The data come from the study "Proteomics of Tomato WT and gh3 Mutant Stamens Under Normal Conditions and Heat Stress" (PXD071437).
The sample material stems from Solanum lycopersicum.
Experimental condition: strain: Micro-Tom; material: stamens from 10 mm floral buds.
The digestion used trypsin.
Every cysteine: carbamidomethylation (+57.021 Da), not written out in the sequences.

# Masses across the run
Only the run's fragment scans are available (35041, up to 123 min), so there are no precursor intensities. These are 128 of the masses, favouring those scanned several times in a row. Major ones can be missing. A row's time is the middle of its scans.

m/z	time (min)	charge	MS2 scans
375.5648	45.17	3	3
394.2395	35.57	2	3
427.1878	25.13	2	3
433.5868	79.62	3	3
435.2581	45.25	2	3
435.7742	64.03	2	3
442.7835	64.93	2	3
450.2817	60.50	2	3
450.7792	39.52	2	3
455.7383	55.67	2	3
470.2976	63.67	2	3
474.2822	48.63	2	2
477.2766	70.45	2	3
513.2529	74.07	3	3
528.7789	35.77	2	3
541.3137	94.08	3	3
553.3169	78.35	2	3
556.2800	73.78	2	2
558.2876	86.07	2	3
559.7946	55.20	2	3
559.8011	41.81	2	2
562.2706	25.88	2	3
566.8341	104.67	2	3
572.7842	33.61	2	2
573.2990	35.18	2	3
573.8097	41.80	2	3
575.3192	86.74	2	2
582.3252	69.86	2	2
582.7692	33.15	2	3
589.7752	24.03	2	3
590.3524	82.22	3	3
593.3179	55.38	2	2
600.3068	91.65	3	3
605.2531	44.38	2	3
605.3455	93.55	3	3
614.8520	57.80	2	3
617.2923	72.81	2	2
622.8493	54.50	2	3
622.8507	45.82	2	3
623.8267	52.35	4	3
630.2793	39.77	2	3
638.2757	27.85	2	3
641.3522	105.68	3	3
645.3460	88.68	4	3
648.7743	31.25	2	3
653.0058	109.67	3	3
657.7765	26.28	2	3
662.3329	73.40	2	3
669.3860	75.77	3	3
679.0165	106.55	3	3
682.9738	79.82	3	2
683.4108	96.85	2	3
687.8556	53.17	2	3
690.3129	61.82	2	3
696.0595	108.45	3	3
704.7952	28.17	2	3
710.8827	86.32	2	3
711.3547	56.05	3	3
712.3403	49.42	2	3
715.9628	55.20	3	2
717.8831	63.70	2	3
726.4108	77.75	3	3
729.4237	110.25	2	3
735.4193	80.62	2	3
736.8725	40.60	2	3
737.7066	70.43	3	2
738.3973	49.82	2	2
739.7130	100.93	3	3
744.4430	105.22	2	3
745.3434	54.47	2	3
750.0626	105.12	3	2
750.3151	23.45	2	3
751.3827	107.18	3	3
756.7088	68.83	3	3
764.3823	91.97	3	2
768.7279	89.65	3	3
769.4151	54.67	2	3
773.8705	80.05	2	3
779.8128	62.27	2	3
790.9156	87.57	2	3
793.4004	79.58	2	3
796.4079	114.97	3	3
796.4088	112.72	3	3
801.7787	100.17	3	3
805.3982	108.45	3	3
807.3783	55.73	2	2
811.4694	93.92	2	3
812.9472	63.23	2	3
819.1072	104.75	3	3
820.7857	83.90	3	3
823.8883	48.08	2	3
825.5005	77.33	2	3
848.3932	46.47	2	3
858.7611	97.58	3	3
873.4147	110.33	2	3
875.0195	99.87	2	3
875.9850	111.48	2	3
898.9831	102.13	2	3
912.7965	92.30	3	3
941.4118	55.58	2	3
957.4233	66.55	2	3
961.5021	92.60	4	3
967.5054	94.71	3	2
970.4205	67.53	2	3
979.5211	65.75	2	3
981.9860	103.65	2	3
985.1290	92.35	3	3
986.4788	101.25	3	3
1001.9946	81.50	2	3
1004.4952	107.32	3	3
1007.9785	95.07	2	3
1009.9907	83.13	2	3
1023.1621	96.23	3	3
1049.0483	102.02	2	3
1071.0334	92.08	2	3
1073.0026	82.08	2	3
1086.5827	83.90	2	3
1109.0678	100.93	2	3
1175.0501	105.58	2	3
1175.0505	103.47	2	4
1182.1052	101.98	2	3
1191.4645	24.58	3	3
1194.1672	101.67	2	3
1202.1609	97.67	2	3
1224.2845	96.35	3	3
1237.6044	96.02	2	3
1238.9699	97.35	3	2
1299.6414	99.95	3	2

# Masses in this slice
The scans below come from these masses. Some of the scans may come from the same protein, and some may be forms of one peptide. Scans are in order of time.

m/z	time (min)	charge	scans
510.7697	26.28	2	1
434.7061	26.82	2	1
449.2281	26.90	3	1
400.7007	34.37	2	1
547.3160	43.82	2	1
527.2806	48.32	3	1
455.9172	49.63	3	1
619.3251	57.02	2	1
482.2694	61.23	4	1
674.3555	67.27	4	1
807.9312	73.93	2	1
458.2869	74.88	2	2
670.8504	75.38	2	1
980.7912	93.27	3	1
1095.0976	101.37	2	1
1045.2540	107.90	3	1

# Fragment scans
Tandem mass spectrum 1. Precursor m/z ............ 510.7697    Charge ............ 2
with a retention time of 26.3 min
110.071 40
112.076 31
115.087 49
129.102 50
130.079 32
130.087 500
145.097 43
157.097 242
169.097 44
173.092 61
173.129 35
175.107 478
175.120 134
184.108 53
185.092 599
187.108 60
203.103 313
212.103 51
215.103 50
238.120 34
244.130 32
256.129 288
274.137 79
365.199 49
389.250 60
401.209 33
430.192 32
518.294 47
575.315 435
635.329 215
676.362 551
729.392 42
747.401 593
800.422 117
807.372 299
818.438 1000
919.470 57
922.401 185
Assignments:
175.12,y1
389.25,y3
518.29,y4
575.32,y5
676.36,y6
747.40,y7
818.44,y8
203.10,b2
274.14,b3
729.39,y7-H2O
365.20,y7-H2O++
800.42,y8-H2O
401.21,y8-NH3++
185.09,b2-H2O
256.13,b3-H2O
175.11,a2
145.10,int. TA-CO
173.09,int. TA
244.13,int. TAA
Shortlist: {"TTAATGEITR": "confident, 99%"}
Source protein: Uncharacterized protein (A0A3Q7FJ73)

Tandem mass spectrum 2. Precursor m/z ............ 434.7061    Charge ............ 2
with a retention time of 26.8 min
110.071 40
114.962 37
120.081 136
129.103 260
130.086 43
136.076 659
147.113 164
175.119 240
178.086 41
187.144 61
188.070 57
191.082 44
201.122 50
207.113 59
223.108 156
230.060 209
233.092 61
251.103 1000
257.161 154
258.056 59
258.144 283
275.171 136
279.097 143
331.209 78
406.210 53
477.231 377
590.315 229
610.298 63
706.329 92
Assignments:
147.11,y1
275.17,y2
477.23,y4
590.32,y5
279.10,b2
129.10,y1-H2O
130.09,y1-NH3
257.16,y2-H2O
258.14,y2-NH3
251.10,a2
201.12,int. IS
136.08,imm(Y)
Shortlist: {"DYISDQK": "confident, 98%"}
Source protein: a variant or close relative of Uncharacterized protein (A0A3Q7FJ73)

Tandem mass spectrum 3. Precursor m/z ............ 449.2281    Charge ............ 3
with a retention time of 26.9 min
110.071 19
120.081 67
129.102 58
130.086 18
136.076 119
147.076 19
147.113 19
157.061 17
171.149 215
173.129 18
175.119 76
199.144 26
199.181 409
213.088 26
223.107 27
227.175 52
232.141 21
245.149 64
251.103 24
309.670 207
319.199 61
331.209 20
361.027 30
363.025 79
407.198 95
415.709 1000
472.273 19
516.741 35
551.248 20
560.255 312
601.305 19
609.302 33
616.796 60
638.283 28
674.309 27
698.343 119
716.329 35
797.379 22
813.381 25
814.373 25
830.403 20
Assignments:
175.12,y1
232.14,y2
245.15,y4++
309.67,y5++
830.40,y7
415.71,y7++
516.74,y9++
560.26,y10++
616.80,y11++
227.18,b2
601.31,y5-NH3
716.33,y6-NH3
813.38,y7-NH3
407.20,y7-NH3++
551.25,y10-H2O++
199.18,a2
213.09,int. DP
Shortlist: {"LISSDPDETRGR": "confident, 99%"}
Source protein: Uncharacterized protein (LOC101267377, A0A3Q7IYJ2)

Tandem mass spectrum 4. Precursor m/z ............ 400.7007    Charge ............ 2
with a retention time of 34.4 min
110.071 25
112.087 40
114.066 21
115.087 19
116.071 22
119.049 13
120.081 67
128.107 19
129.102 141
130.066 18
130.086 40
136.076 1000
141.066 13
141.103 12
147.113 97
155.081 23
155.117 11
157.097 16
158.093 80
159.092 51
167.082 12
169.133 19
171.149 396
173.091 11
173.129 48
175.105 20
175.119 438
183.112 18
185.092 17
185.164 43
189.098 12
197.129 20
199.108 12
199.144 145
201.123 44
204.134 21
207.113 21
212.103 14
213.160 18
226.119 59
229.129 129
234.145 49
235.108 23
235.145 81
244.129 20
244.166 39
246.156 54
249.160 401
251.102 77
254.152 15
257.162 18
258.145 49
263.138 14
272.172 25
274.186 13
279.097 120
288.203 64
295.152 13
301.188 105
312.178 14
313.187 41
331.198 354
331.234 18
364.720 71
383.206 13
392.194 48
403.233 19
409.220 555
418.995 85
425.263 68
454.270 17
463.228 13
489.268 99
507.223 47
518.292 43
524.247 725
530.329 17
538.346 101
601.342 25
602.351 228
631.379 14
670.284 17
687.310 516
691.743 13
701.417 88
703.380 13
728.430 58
Assignments: no assignments
Shortlist: unidentified

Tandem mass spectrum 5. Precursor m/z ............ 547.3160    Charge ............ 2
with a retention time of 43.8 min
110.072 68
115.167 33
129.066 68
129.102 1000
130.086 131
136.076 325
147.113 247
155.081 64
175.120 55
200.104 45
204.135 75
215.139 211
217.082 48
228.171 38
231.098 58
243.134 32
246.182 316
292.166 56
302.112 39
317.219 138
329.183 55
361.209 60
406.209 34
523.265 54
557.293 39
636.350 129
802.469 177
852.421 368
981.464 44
Assignments:
147.11,y1
246.18,y2
361.21,y3
802.47,y7
292.17,b2
406.21,b3
129.10,y1-H2O
130.09,y1-NH3
228.17,y2-H2O
329.18,int. NTL
136.08,imm(Y)
Shortlist: {"YKNTLIDVK": "confident, 99%"}
Source protein: Uncharacterized protein (A0A3Q7FJ73)

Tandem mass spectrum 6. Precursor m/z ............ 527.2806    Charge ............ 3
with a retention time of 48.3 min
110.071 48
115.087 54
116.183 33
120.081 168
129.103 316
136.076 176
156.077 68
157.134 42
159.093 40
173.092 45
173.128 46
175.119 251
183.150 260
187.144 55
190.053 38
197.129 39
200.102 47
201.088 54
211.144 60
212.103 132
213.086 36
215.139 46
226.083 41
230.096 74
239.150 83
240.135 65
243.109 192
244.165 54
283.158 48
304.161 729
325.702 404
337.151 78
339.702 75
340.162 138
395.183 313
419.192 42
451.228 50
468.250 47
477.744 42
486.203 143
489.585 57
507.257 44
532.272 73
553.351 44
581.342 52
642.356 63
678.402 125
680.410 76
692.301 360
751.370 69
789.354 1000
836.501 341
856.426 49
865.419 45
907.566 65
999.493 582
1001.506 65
Assignments:
175.12,y1
304.16,y2
419.19,y3
532.27,y4
692.30,y5
789.35,y6
395.18,y6++
999.49,y8
489.59,y12+++
211.14,b2
581.34,b5
678.40,b6
339.70,b6++
183.15,a2
212.10,int. PN
243.11,int. NQ
340.16,int. PNQ
486.20,int. PCLD
Shortlist: {"LPNQKPIPCLDER": "confident, 99%"}
Source protein: Uncharacterized protein (LOC101267377, A0A3Q7IYJ2)

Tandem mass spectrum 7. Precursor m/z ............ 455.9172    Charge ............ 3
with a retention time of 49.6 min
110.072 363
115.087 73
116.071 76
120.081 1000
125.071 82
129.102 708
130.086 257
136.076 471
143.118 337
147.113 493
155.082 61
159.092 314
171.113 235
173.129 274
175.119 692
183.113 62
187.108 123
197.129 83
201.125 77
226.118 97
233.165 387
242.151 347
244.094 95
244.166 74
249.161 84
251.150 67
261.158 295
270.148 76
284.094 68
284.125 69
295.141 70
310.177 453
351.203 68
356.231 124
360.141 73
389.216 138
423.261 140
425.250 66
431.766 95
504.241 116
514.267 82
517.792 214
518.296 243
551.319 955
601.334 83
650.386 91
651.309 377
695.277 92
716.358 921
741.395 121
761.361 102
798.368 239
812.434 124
Assignments:
147.11,y1
310.18,y2
423.26,y3
551.32,y5
650.39,y6
356.23,b4
601.33,b7
716.36,b8
129.10,y1-H2O
130.09,y1-NH3
226.12,b3-NH3
425.25,b5-H2O
242.15,int. GAL
136.08,imm(Y)
Shortlist: {"KGGLSTGDVGALYK": "confident, 99%"}
Source protein: Uncharacterized protein (A0A3Q7FJ73)

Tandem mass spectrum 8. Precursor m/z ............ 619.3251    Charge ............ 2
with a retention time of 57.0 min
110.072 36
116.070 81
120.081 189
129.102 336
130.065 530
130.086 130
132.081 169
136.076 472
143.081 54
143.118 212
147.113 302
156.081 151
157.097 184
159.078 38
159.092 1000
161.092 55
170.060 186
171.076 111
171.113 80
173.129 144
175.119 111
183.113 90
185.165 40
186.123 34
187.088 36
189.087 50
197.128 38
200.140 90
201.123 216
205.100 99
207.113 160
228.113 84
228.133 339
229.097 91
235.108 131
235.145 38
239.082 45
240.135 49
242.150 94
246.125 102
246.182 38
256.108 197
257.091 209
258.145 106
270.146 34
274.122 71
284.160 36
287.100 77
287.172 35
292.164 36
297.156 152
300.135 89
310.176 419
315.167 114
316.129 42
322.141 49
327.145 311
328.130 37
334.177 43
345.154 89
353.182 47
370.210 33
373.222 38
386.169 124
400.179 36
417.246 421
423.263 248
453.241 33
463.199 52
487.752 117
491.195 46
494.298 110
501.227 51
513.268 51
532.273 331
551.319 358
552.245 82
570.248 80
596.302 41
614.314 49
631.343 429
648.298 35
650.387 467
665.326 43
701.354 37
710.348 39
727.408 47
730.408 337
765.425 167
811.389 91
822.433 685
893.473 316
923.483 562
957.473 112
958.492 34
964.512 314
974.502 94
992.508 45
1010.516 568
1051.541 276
Against scan 7, this peptide measures about 128.09 Da lighter. The peaks in common include scan 7's y1, y2, y3, y5 and y6. Shifted by that mass: scan 7's b4 to 228.13 (b3 here).
Assignments:
147.11,y1
310.18,y2
423.26,y3
494.30,y4
551.32,y5
650.39,y6
822.43,y8
923.48,y9
1010.52,y10
228.13,b3
315.17,b4
129.10,y1-H2O
130.09,y1-NH3
292.16,y2-H2O
453.24,y9-H2O++
992.51,y10-H2O
297.16,b4-H2O
570.25,b7-H2O
200.14,a3
287.17,a4
240.14,int. GLS-H2O
242.15,int. GAL
258.15,int. GLS
136.08,imm(Y)
Shortlist: {"GGLSTGDVGALYK": "confident, 99%"}
Source protein: Uncharacterized protein (A0A3Q7FJ73)
Likely interfering peptide: WSAYVVDGNVK/2 at m/z 619.31, with y2 246.18, b3 345.15, y4 417.25, y5 532.27, y6 631.34, y7 730.41, y8 893.47, y9 964.51, y10 1051.54

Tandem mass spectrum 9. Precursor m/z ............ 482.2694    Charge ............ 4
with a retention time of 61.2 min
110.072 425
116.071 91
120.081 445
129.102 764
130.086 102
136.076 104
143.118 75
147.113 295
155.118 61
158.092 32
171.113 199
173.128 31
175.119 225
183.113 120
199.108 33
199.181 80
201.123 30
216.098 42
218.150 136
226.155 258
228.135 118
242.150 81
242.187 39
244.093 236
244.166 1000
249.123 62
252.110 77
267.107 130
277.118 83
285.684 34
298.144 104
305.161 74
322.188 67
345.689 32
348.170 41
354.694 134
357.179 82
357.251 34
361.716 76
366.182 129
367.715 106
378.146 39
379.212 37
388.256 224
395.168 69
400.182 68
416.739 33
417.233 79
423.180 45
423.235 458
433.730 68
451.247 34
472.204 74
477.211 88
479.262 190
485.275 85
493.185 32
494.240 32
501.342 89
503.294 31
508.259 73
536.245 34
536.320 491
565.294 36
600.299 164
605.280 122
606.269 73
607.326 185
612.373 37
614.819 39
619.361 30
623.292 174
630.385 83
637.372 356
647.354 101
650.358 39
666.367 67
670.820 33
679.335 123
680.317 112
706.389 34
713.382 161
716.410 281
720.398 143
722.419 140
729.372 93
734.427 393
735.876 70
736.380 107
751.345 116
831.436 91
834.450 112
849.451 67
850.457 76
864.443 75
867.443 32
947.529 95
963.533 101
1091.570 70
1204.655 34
Assignments:
147.11,y1
244.17,y2
357.25,y3
722.42,y6
361.72,y6++
228.14,b2
623.29,b6
736.38,b7
864.44,b9
1204.66,b12
735.88,b14++
129.10,y1-H2O
130.09,y1-NH3
226.16,y2-H2O
416.74,y7-H2O++
417.23,y7-NH3++
605.28,b6-H2O
606.27,b6-NH3
963.53,prec++
242.15,int. LGA
379.21,int. LQH
395.17,int. QHE
479.26,int. HEVI
494.24,int. QHEV
110.07,imm(H)
Shortlist: {"LNNHGSLGAVLQHEVIPK": "confident, 99%"}
Source protein: Uncharacterized protein (A0A3Q7FJ73)

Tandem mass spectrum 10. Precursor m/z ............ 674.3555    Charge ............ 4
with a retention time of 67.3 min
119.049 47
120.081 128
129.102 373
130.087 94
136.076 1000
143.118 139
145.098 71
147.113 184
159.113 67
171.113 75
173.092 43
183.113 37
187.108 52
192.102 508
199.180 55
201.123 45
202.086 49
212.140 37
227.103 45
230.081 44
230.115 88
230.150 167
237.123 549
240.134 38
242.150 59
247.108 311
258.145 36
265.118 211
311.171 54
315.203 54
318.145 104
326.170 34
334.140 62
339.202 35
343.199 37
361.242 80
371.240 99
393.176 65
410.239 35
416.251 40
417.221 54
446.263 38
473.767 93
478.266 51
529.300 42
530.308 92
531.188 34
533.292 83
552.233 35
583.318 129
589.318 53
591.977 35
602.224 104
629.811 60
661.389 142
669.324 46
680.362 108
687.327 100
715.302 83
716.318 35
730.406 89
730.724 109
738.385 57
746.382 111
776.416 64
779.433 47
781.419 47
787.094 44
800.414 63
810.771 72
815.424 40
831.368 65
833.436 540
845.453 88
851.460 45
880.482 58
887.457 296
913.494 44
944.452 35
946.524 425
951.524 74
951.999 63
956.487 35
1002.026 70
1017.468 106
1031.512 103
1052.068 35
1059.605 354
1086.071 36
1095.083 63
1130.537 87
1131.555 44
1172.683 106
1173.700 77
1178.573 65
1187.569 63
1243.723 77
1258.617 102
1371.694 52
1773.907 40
Assignments:
147.11,y1
361.24,y3
533.29,y5
661.39,y6
776.42,y7
833.44,y8
417.22,y8++
946.52,y9
473.77,y9++
1059.61,y10
530.31,y10++
1172.68,y11
1243.72,y12
781.42,y15++
1773.91,y17
887.46,y17++
591.98,y17+++
1002.03,y19++
1095.08,y21++
787.09,y23+++
810.77,y24+++
265.12,b2
393.18,b4
129.10,y1-H2O
130.09,y1-NH3
258.15,y5-H2O++
815.42,y8-H2O
1086.07,y21-H2O++
247.11,b2-H2O
318.15,b3-H2O
237.12,a2
143.12,int. GI-CO
145.10,int. TA-CO
159.11,int. SV-CO
171.11,int. GI
173.09,int. TA
183.11,int. IS-H2O
187.11,int. SV
201.12,int. IS
212.14,int. TK-H2O
230.12,int. TAG
230.15,int. TK
242.15,int. AGI
343.20,int. TAGI
416.25,int. SVTK
531.19,int. PDSCA
602.22,int. PDSCAA
136.08,imm(Y)
Shortlist: {"YTAGISVTKPDSCAAIILGDKGDTIK": "confident, 99%"}
Source protein: Uncharacterized protein (A0A3Q7FJ73)

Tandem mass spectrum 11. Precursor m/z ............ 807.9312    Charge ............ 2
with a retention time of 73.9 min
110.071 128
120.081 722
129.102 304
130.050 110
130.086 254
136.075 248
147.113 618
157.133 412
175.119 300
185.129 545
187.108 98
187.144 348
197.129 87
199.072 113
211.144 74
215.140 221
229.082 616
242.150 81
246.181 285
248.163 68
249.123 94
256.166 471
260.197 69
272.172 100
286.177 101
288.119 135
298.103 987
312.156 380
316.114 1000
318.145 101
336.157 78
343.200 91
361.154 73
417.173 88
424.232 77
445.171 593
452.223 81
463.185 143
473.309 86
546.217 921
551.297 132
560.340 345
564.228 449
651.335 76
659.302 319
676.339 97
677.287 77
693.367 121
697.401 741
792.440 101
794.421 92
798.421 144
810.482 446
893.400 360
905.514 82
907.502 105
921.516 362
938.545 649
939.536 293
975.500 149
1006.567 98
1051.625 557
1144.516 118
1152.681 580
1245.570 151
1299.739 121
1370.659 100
Assignments:
147.11,y1
246.18,y2
473.31,y4
560.34,y5
697.40,y6
810.48,y7
938.55,y8
1051.63,y9
1152.68,y10
1299.74,y11
229.08,b2
316.11,b3
463.19,b4
564.23,b5
129.10,y1-H2O
130.09,y1-NH3
921.52,y8-NH3
298.10,b3-H2O
445.17,b4-H2O
546.22,b5-H2O
659.30,b6-H2O
676.34,b12-H2O++
288.12,a3
187.14,int. TI-CO
197.13,int. TI-H2O
215.14,int. TI
242.15,int. IQ
249.12,int. FT
318.15,int. SFT-H2O
336.16,int. SFT
343.20,int. TIQ
452.22,int. IHSN
110.07,imm(H)
120.08,imm(F)
Shortlist: {"[Acetyl]-GESFTIQIHSNLVK": "confident, 99%"}
Source protein: Uncharacterized protein (LOC101267377, A0A3Q7IYJ2)

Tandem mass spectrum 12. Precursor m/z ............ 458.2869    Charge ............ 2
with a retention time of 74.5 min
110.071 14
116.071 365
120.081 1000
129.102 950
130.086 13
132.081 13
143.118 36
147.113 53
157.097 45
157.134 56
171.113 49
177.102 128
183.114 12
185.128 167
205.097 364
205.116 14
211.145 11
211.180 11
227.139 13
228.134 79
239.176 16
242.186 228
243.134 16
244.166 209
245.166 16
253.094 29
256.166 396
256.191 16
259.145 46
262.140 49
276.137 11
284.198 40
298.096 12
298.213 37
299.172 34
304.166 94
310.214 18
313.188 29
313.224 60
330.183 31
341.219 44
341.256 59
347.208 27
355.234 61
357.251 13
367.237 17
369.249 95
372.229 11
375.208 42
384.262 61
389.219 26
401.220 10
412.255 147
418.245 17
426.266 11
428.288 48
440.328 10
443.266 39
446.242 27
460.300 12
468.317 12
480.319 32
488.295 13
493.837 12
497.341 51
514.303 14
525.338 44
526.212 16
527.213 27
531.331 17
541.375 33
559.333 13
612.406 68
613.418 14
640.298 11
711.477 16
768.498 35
Assignments:
116.07,y1
244.17,y2
357.25,y3
428.29,y4
541.38,y5
612.41,y6
711.48,y7
768.50,y8
205.10,b2
304.17,b3
375.21,b4
488.30,b5
559.33,b6
227.14,y2-NH3
177.10,a2
347.21,a4
531.33,a6
129.10,int. GV-CO
143.12,int. VA-CO
157.10,int. GV
157.13,int. AL-CO
171.11,int. VA
185.13,int. AL
228.13,int. GVA
242.19,int. LK
256.17,int. ALA
284.20,int. VAL
298.21,int. LAL
313.22,int. ALK
341.22,int. GVAL
355.23,int. VALA
369.25,int. ALAL
120.08,imm(F)
Shortlist: {"FGVALALKP": "confident, 99%"}
Source protein: Uncharacterized protein (A0A3Q7FJ73)

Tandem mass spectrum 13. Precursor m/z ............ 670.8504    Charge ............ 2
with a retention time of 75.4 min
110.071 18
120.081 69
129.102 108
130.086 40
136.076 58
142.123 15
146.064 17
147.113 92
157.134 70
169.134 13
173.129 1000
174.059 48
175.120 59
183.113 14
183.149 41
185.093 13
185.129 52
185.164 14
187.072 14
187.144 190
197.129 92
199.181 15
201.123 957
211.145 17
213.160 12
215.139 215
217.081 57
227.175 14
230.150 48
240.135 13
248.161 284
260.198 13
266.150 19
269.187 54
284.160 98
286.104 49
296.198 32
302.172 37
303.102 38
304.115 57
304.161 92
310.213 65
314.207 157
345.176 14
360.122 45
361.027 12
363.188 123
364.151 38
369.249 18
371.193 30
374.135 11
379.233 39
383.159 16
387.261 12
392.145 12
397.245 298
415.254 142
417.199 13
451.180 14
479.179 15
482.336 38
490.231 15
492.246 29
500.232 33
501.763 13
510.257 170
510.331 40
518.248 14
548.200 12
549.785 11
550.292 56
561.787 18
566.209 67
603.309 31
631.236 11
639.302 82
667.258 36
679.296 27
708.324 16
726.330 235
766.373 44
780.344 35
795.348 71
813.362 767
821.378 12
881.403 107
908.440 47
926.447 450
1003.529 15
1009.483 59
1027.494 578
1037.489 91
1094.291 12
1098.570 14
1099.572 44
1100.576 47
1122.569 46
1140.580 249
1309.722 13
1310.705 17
Assignments:
147.11,y1
248.16,y2
363.19,y3
510.26,y4
639.30,y5
726.33,y6
813.36,y7
926.45,y8
1027.49,y9
1140.58,y10
201.12,b2
314.21,b3
415.25,b4
129.10,y1-H2O
130.09,y1-NH3
230.15,y2-H2O
345.18,y3-H2O
492.25,y4-H2O
708.32,y6-H2O
795.35,y7-H2O
908.44,y8-H2O
1009.48,y9-H2O
1122.57,y10-H2O
561.79,y10-H2O++
183.11,b2-H2O
296.20,b3-H2O
397.25,b4-H2O
510.33,b5-H2O
173.13,a2
387.26,a4
187.14,int. LT-CO
197.13,int. LT-H2O
199.18,int. LL-CO
215.14,int. LT
217.08,int. SE
227.18,int. LL
284.16,int. TIS-H2O
286.10,int. SSE-H2O
302.17,int. TIS
304.12,int. SSE
364.15,int. SEF
374.14,int. EFD-H2O
392.15,int. EFD
417.20,int. ISSE
451.18,int. SSEF
479.18,int. SEFD
120.08,imm(F)
Shortlist: {"SLLTISSEFDTK": "confident, 99%"}
Source protein: Uncharacterized protein (A0A3Q7FJ73)

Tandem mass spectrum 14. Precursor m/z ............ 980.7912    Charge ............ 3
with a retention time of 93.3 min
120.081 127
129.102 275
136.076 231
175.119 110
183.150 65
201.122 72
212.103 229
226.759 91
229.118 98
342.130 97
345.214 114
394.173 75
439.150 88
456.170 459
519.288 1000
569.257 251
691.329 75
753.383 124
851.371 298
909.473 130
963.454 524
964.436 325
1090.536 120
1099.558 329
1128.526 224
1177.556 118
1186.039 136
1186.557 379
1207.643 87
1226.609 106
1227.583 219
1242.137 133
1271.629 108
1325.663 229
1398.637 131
Assignments: no assignments
Shortlist: no confident match

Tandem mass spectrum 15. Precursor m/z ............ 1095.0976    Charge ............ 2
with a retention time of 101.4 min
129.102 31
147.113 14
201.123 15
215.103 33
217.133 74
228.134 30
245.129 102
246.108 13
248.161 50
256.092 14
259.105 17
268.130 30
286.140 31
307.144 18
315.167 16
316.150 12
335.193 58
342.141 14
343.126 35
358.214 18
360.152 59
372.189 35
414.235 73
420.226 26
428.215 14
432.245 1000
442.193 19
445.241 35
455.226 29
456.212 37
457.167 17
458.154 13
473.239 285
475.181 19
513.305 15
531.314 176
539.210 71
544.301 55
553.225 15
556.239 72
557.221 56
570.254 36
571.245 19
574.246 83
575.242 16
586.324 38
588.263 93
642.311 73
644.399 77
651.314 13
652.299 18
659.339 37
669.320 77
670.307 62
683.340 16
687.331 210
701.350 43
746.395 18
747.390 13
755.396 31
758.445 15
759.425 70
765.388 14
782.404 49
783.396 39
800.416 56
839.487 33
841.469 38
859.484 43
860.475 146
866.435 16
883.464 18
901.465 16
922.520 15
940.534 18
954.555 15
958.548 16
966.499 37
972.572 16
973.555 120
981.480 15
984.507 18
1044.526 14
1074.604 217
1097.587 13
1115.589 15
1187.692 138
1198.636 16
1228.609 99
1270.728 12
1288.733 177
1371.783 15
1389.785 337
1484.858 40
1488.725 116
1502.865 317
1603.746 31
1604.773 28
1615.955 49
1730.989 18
Assignments:
147.11,y1
248.16,y2
335.19,y3
432.25,y4
531.31,y5
644.40,y6
759.43,y7
860.48,y8
973.56,y9
1074.60,y10
1187.69,y11
1288.73,y12
1389.79,y13
1502.87,y14
1615.96,y15
215.10,b2
316.15,b3
574.25,b6
687.33,b7
800.42,b8
901.47,b9
1115.59,b11
129.10,y1-H2O
414.24,y4-H2O
513.31,y5-H2O
1270.73,y12-H2O
1371.78,y13-H2O
1484.86,y14-H2O
442.19,b5-H2O
556.24,b6-H2O
557.22,b6-NH3
669.32,b7-H2O
670.31,b7-NH3
782.40,b8-H2O
783.40,b8-NH3
984.51,b10-H2O
1097.59,b11-H2O
1198.64,b12-H2O
659.34,a7
228.13,int. NI
246.11,int. TGS
259.11,int. GSN
268.13,int. PST-H2O
286.14,int. PST
315.17,int. SNI
360.15,int. TGSN
372.19,int. GSNI
Shortlist: {"VDTGSNILTTLTLTDIVPSTK": "confident, 99%"}
Source protein: Uncharacterized protein (A0A3Q7FJ73)

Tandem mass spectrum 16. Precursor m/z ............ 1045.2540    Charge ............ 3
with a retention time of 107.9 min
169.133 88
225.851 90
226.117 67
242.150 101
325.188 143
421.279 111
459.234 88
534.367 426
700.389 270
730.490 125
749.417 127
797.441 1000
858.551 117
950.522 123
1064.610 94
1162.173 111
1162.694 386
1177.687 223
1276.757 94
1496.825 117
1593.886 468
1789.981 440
Assignments:
700.39,y13++
1496.83,y14
1593.89,y15
797.44,y15++
1789.98,y17
1162.17,y22++
226.12,b3-H2O
325.19,int. PVQ
421.28,int. PPLL
534.37,int. PPLLI
Shortlist: {"AATGWPVQPPLLIPVPPPPHPAIAELDAIR": "tentative, 60%", "something unlisted": "tentative, 40%"}
Source protein: Uncharacterized protein (LOC101267377, A0A3Q7IYJ2), if the peptide is right

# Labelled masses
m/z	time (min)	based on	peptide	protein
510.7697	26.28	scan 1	TTAATGEITR	Uncharacterized protein (A0A3Q7FJ73)
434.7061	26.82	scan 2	DYISDQK	a variant or close relative of Uncharacterized protein (A0A3Q7FJ73)
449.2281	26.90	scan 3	LISSDPDETRGR	Uncharacterized protein (A0A3Q7IYJ2)
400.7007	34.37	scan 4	unknown	-
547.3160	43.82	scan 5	YKNTLIDVK	Uncharacterized protein (A0A3Q7FJ73)
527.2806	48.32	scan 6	LPNQKPIPCLDER	Uncharacterized protein (A0A3Q7IYJ2)
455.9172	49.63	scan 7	KGGLSTGDVGALYK	Uncharacterized protein (A0A3Q7FJ73)
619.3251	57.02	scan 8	GGLSTGDVGALYK	Uncharacterized protein (A0A3Q7FJ73)
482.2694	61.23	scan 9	LNNHGSLGAVLQHEVIPK	Uncharacterized protein (A0A3Q7FJ73)
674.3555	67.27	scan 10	YTAGISVTKPDSCAAIILGDKGDTIK	Uncharacterized protein (A0A3Q7FJ73)
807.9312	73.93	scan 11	[Acetyl]-GESFTIQIHSNLVK	Uncharacterized protein (A0A3Q7IYJ2)
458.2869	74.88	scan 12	FGVALALKP	Uncharacterized protein (A0A3Q7FJ73)
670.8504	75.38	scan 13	SLLTISSEFDTK	Uncharacterized protein (A0A3Q7FJ73)
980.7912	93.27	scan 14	unknown	-
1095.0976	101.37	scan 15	VDTGSNILTTLTLTDIVPSTK	Uncharacterized protein (A0A3Q7FJ73)
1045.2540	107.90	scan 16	AATGWPVQPPLLIPVPPPPHPAIAELDAIR (uncertain)	Uncharacterized protein (A0A3Q7IYJ2), if the peptide is right

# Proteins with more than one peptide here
- Scans 1, 2, 5, 7, 8, 9, 10, 12, 13 and 15: 10 peptides of Uncharacterized protein (A0A3Q7FJ73) or of its close relatives.
- Scans 3, 6 and 11: 3 peptides of Uncharacterized protein (LOC101267377, A0A3Q7IYJ2). These scans cover residues 2-15, 46-57 and 125-137 of its 177 residues. Scan 16 may belong here too.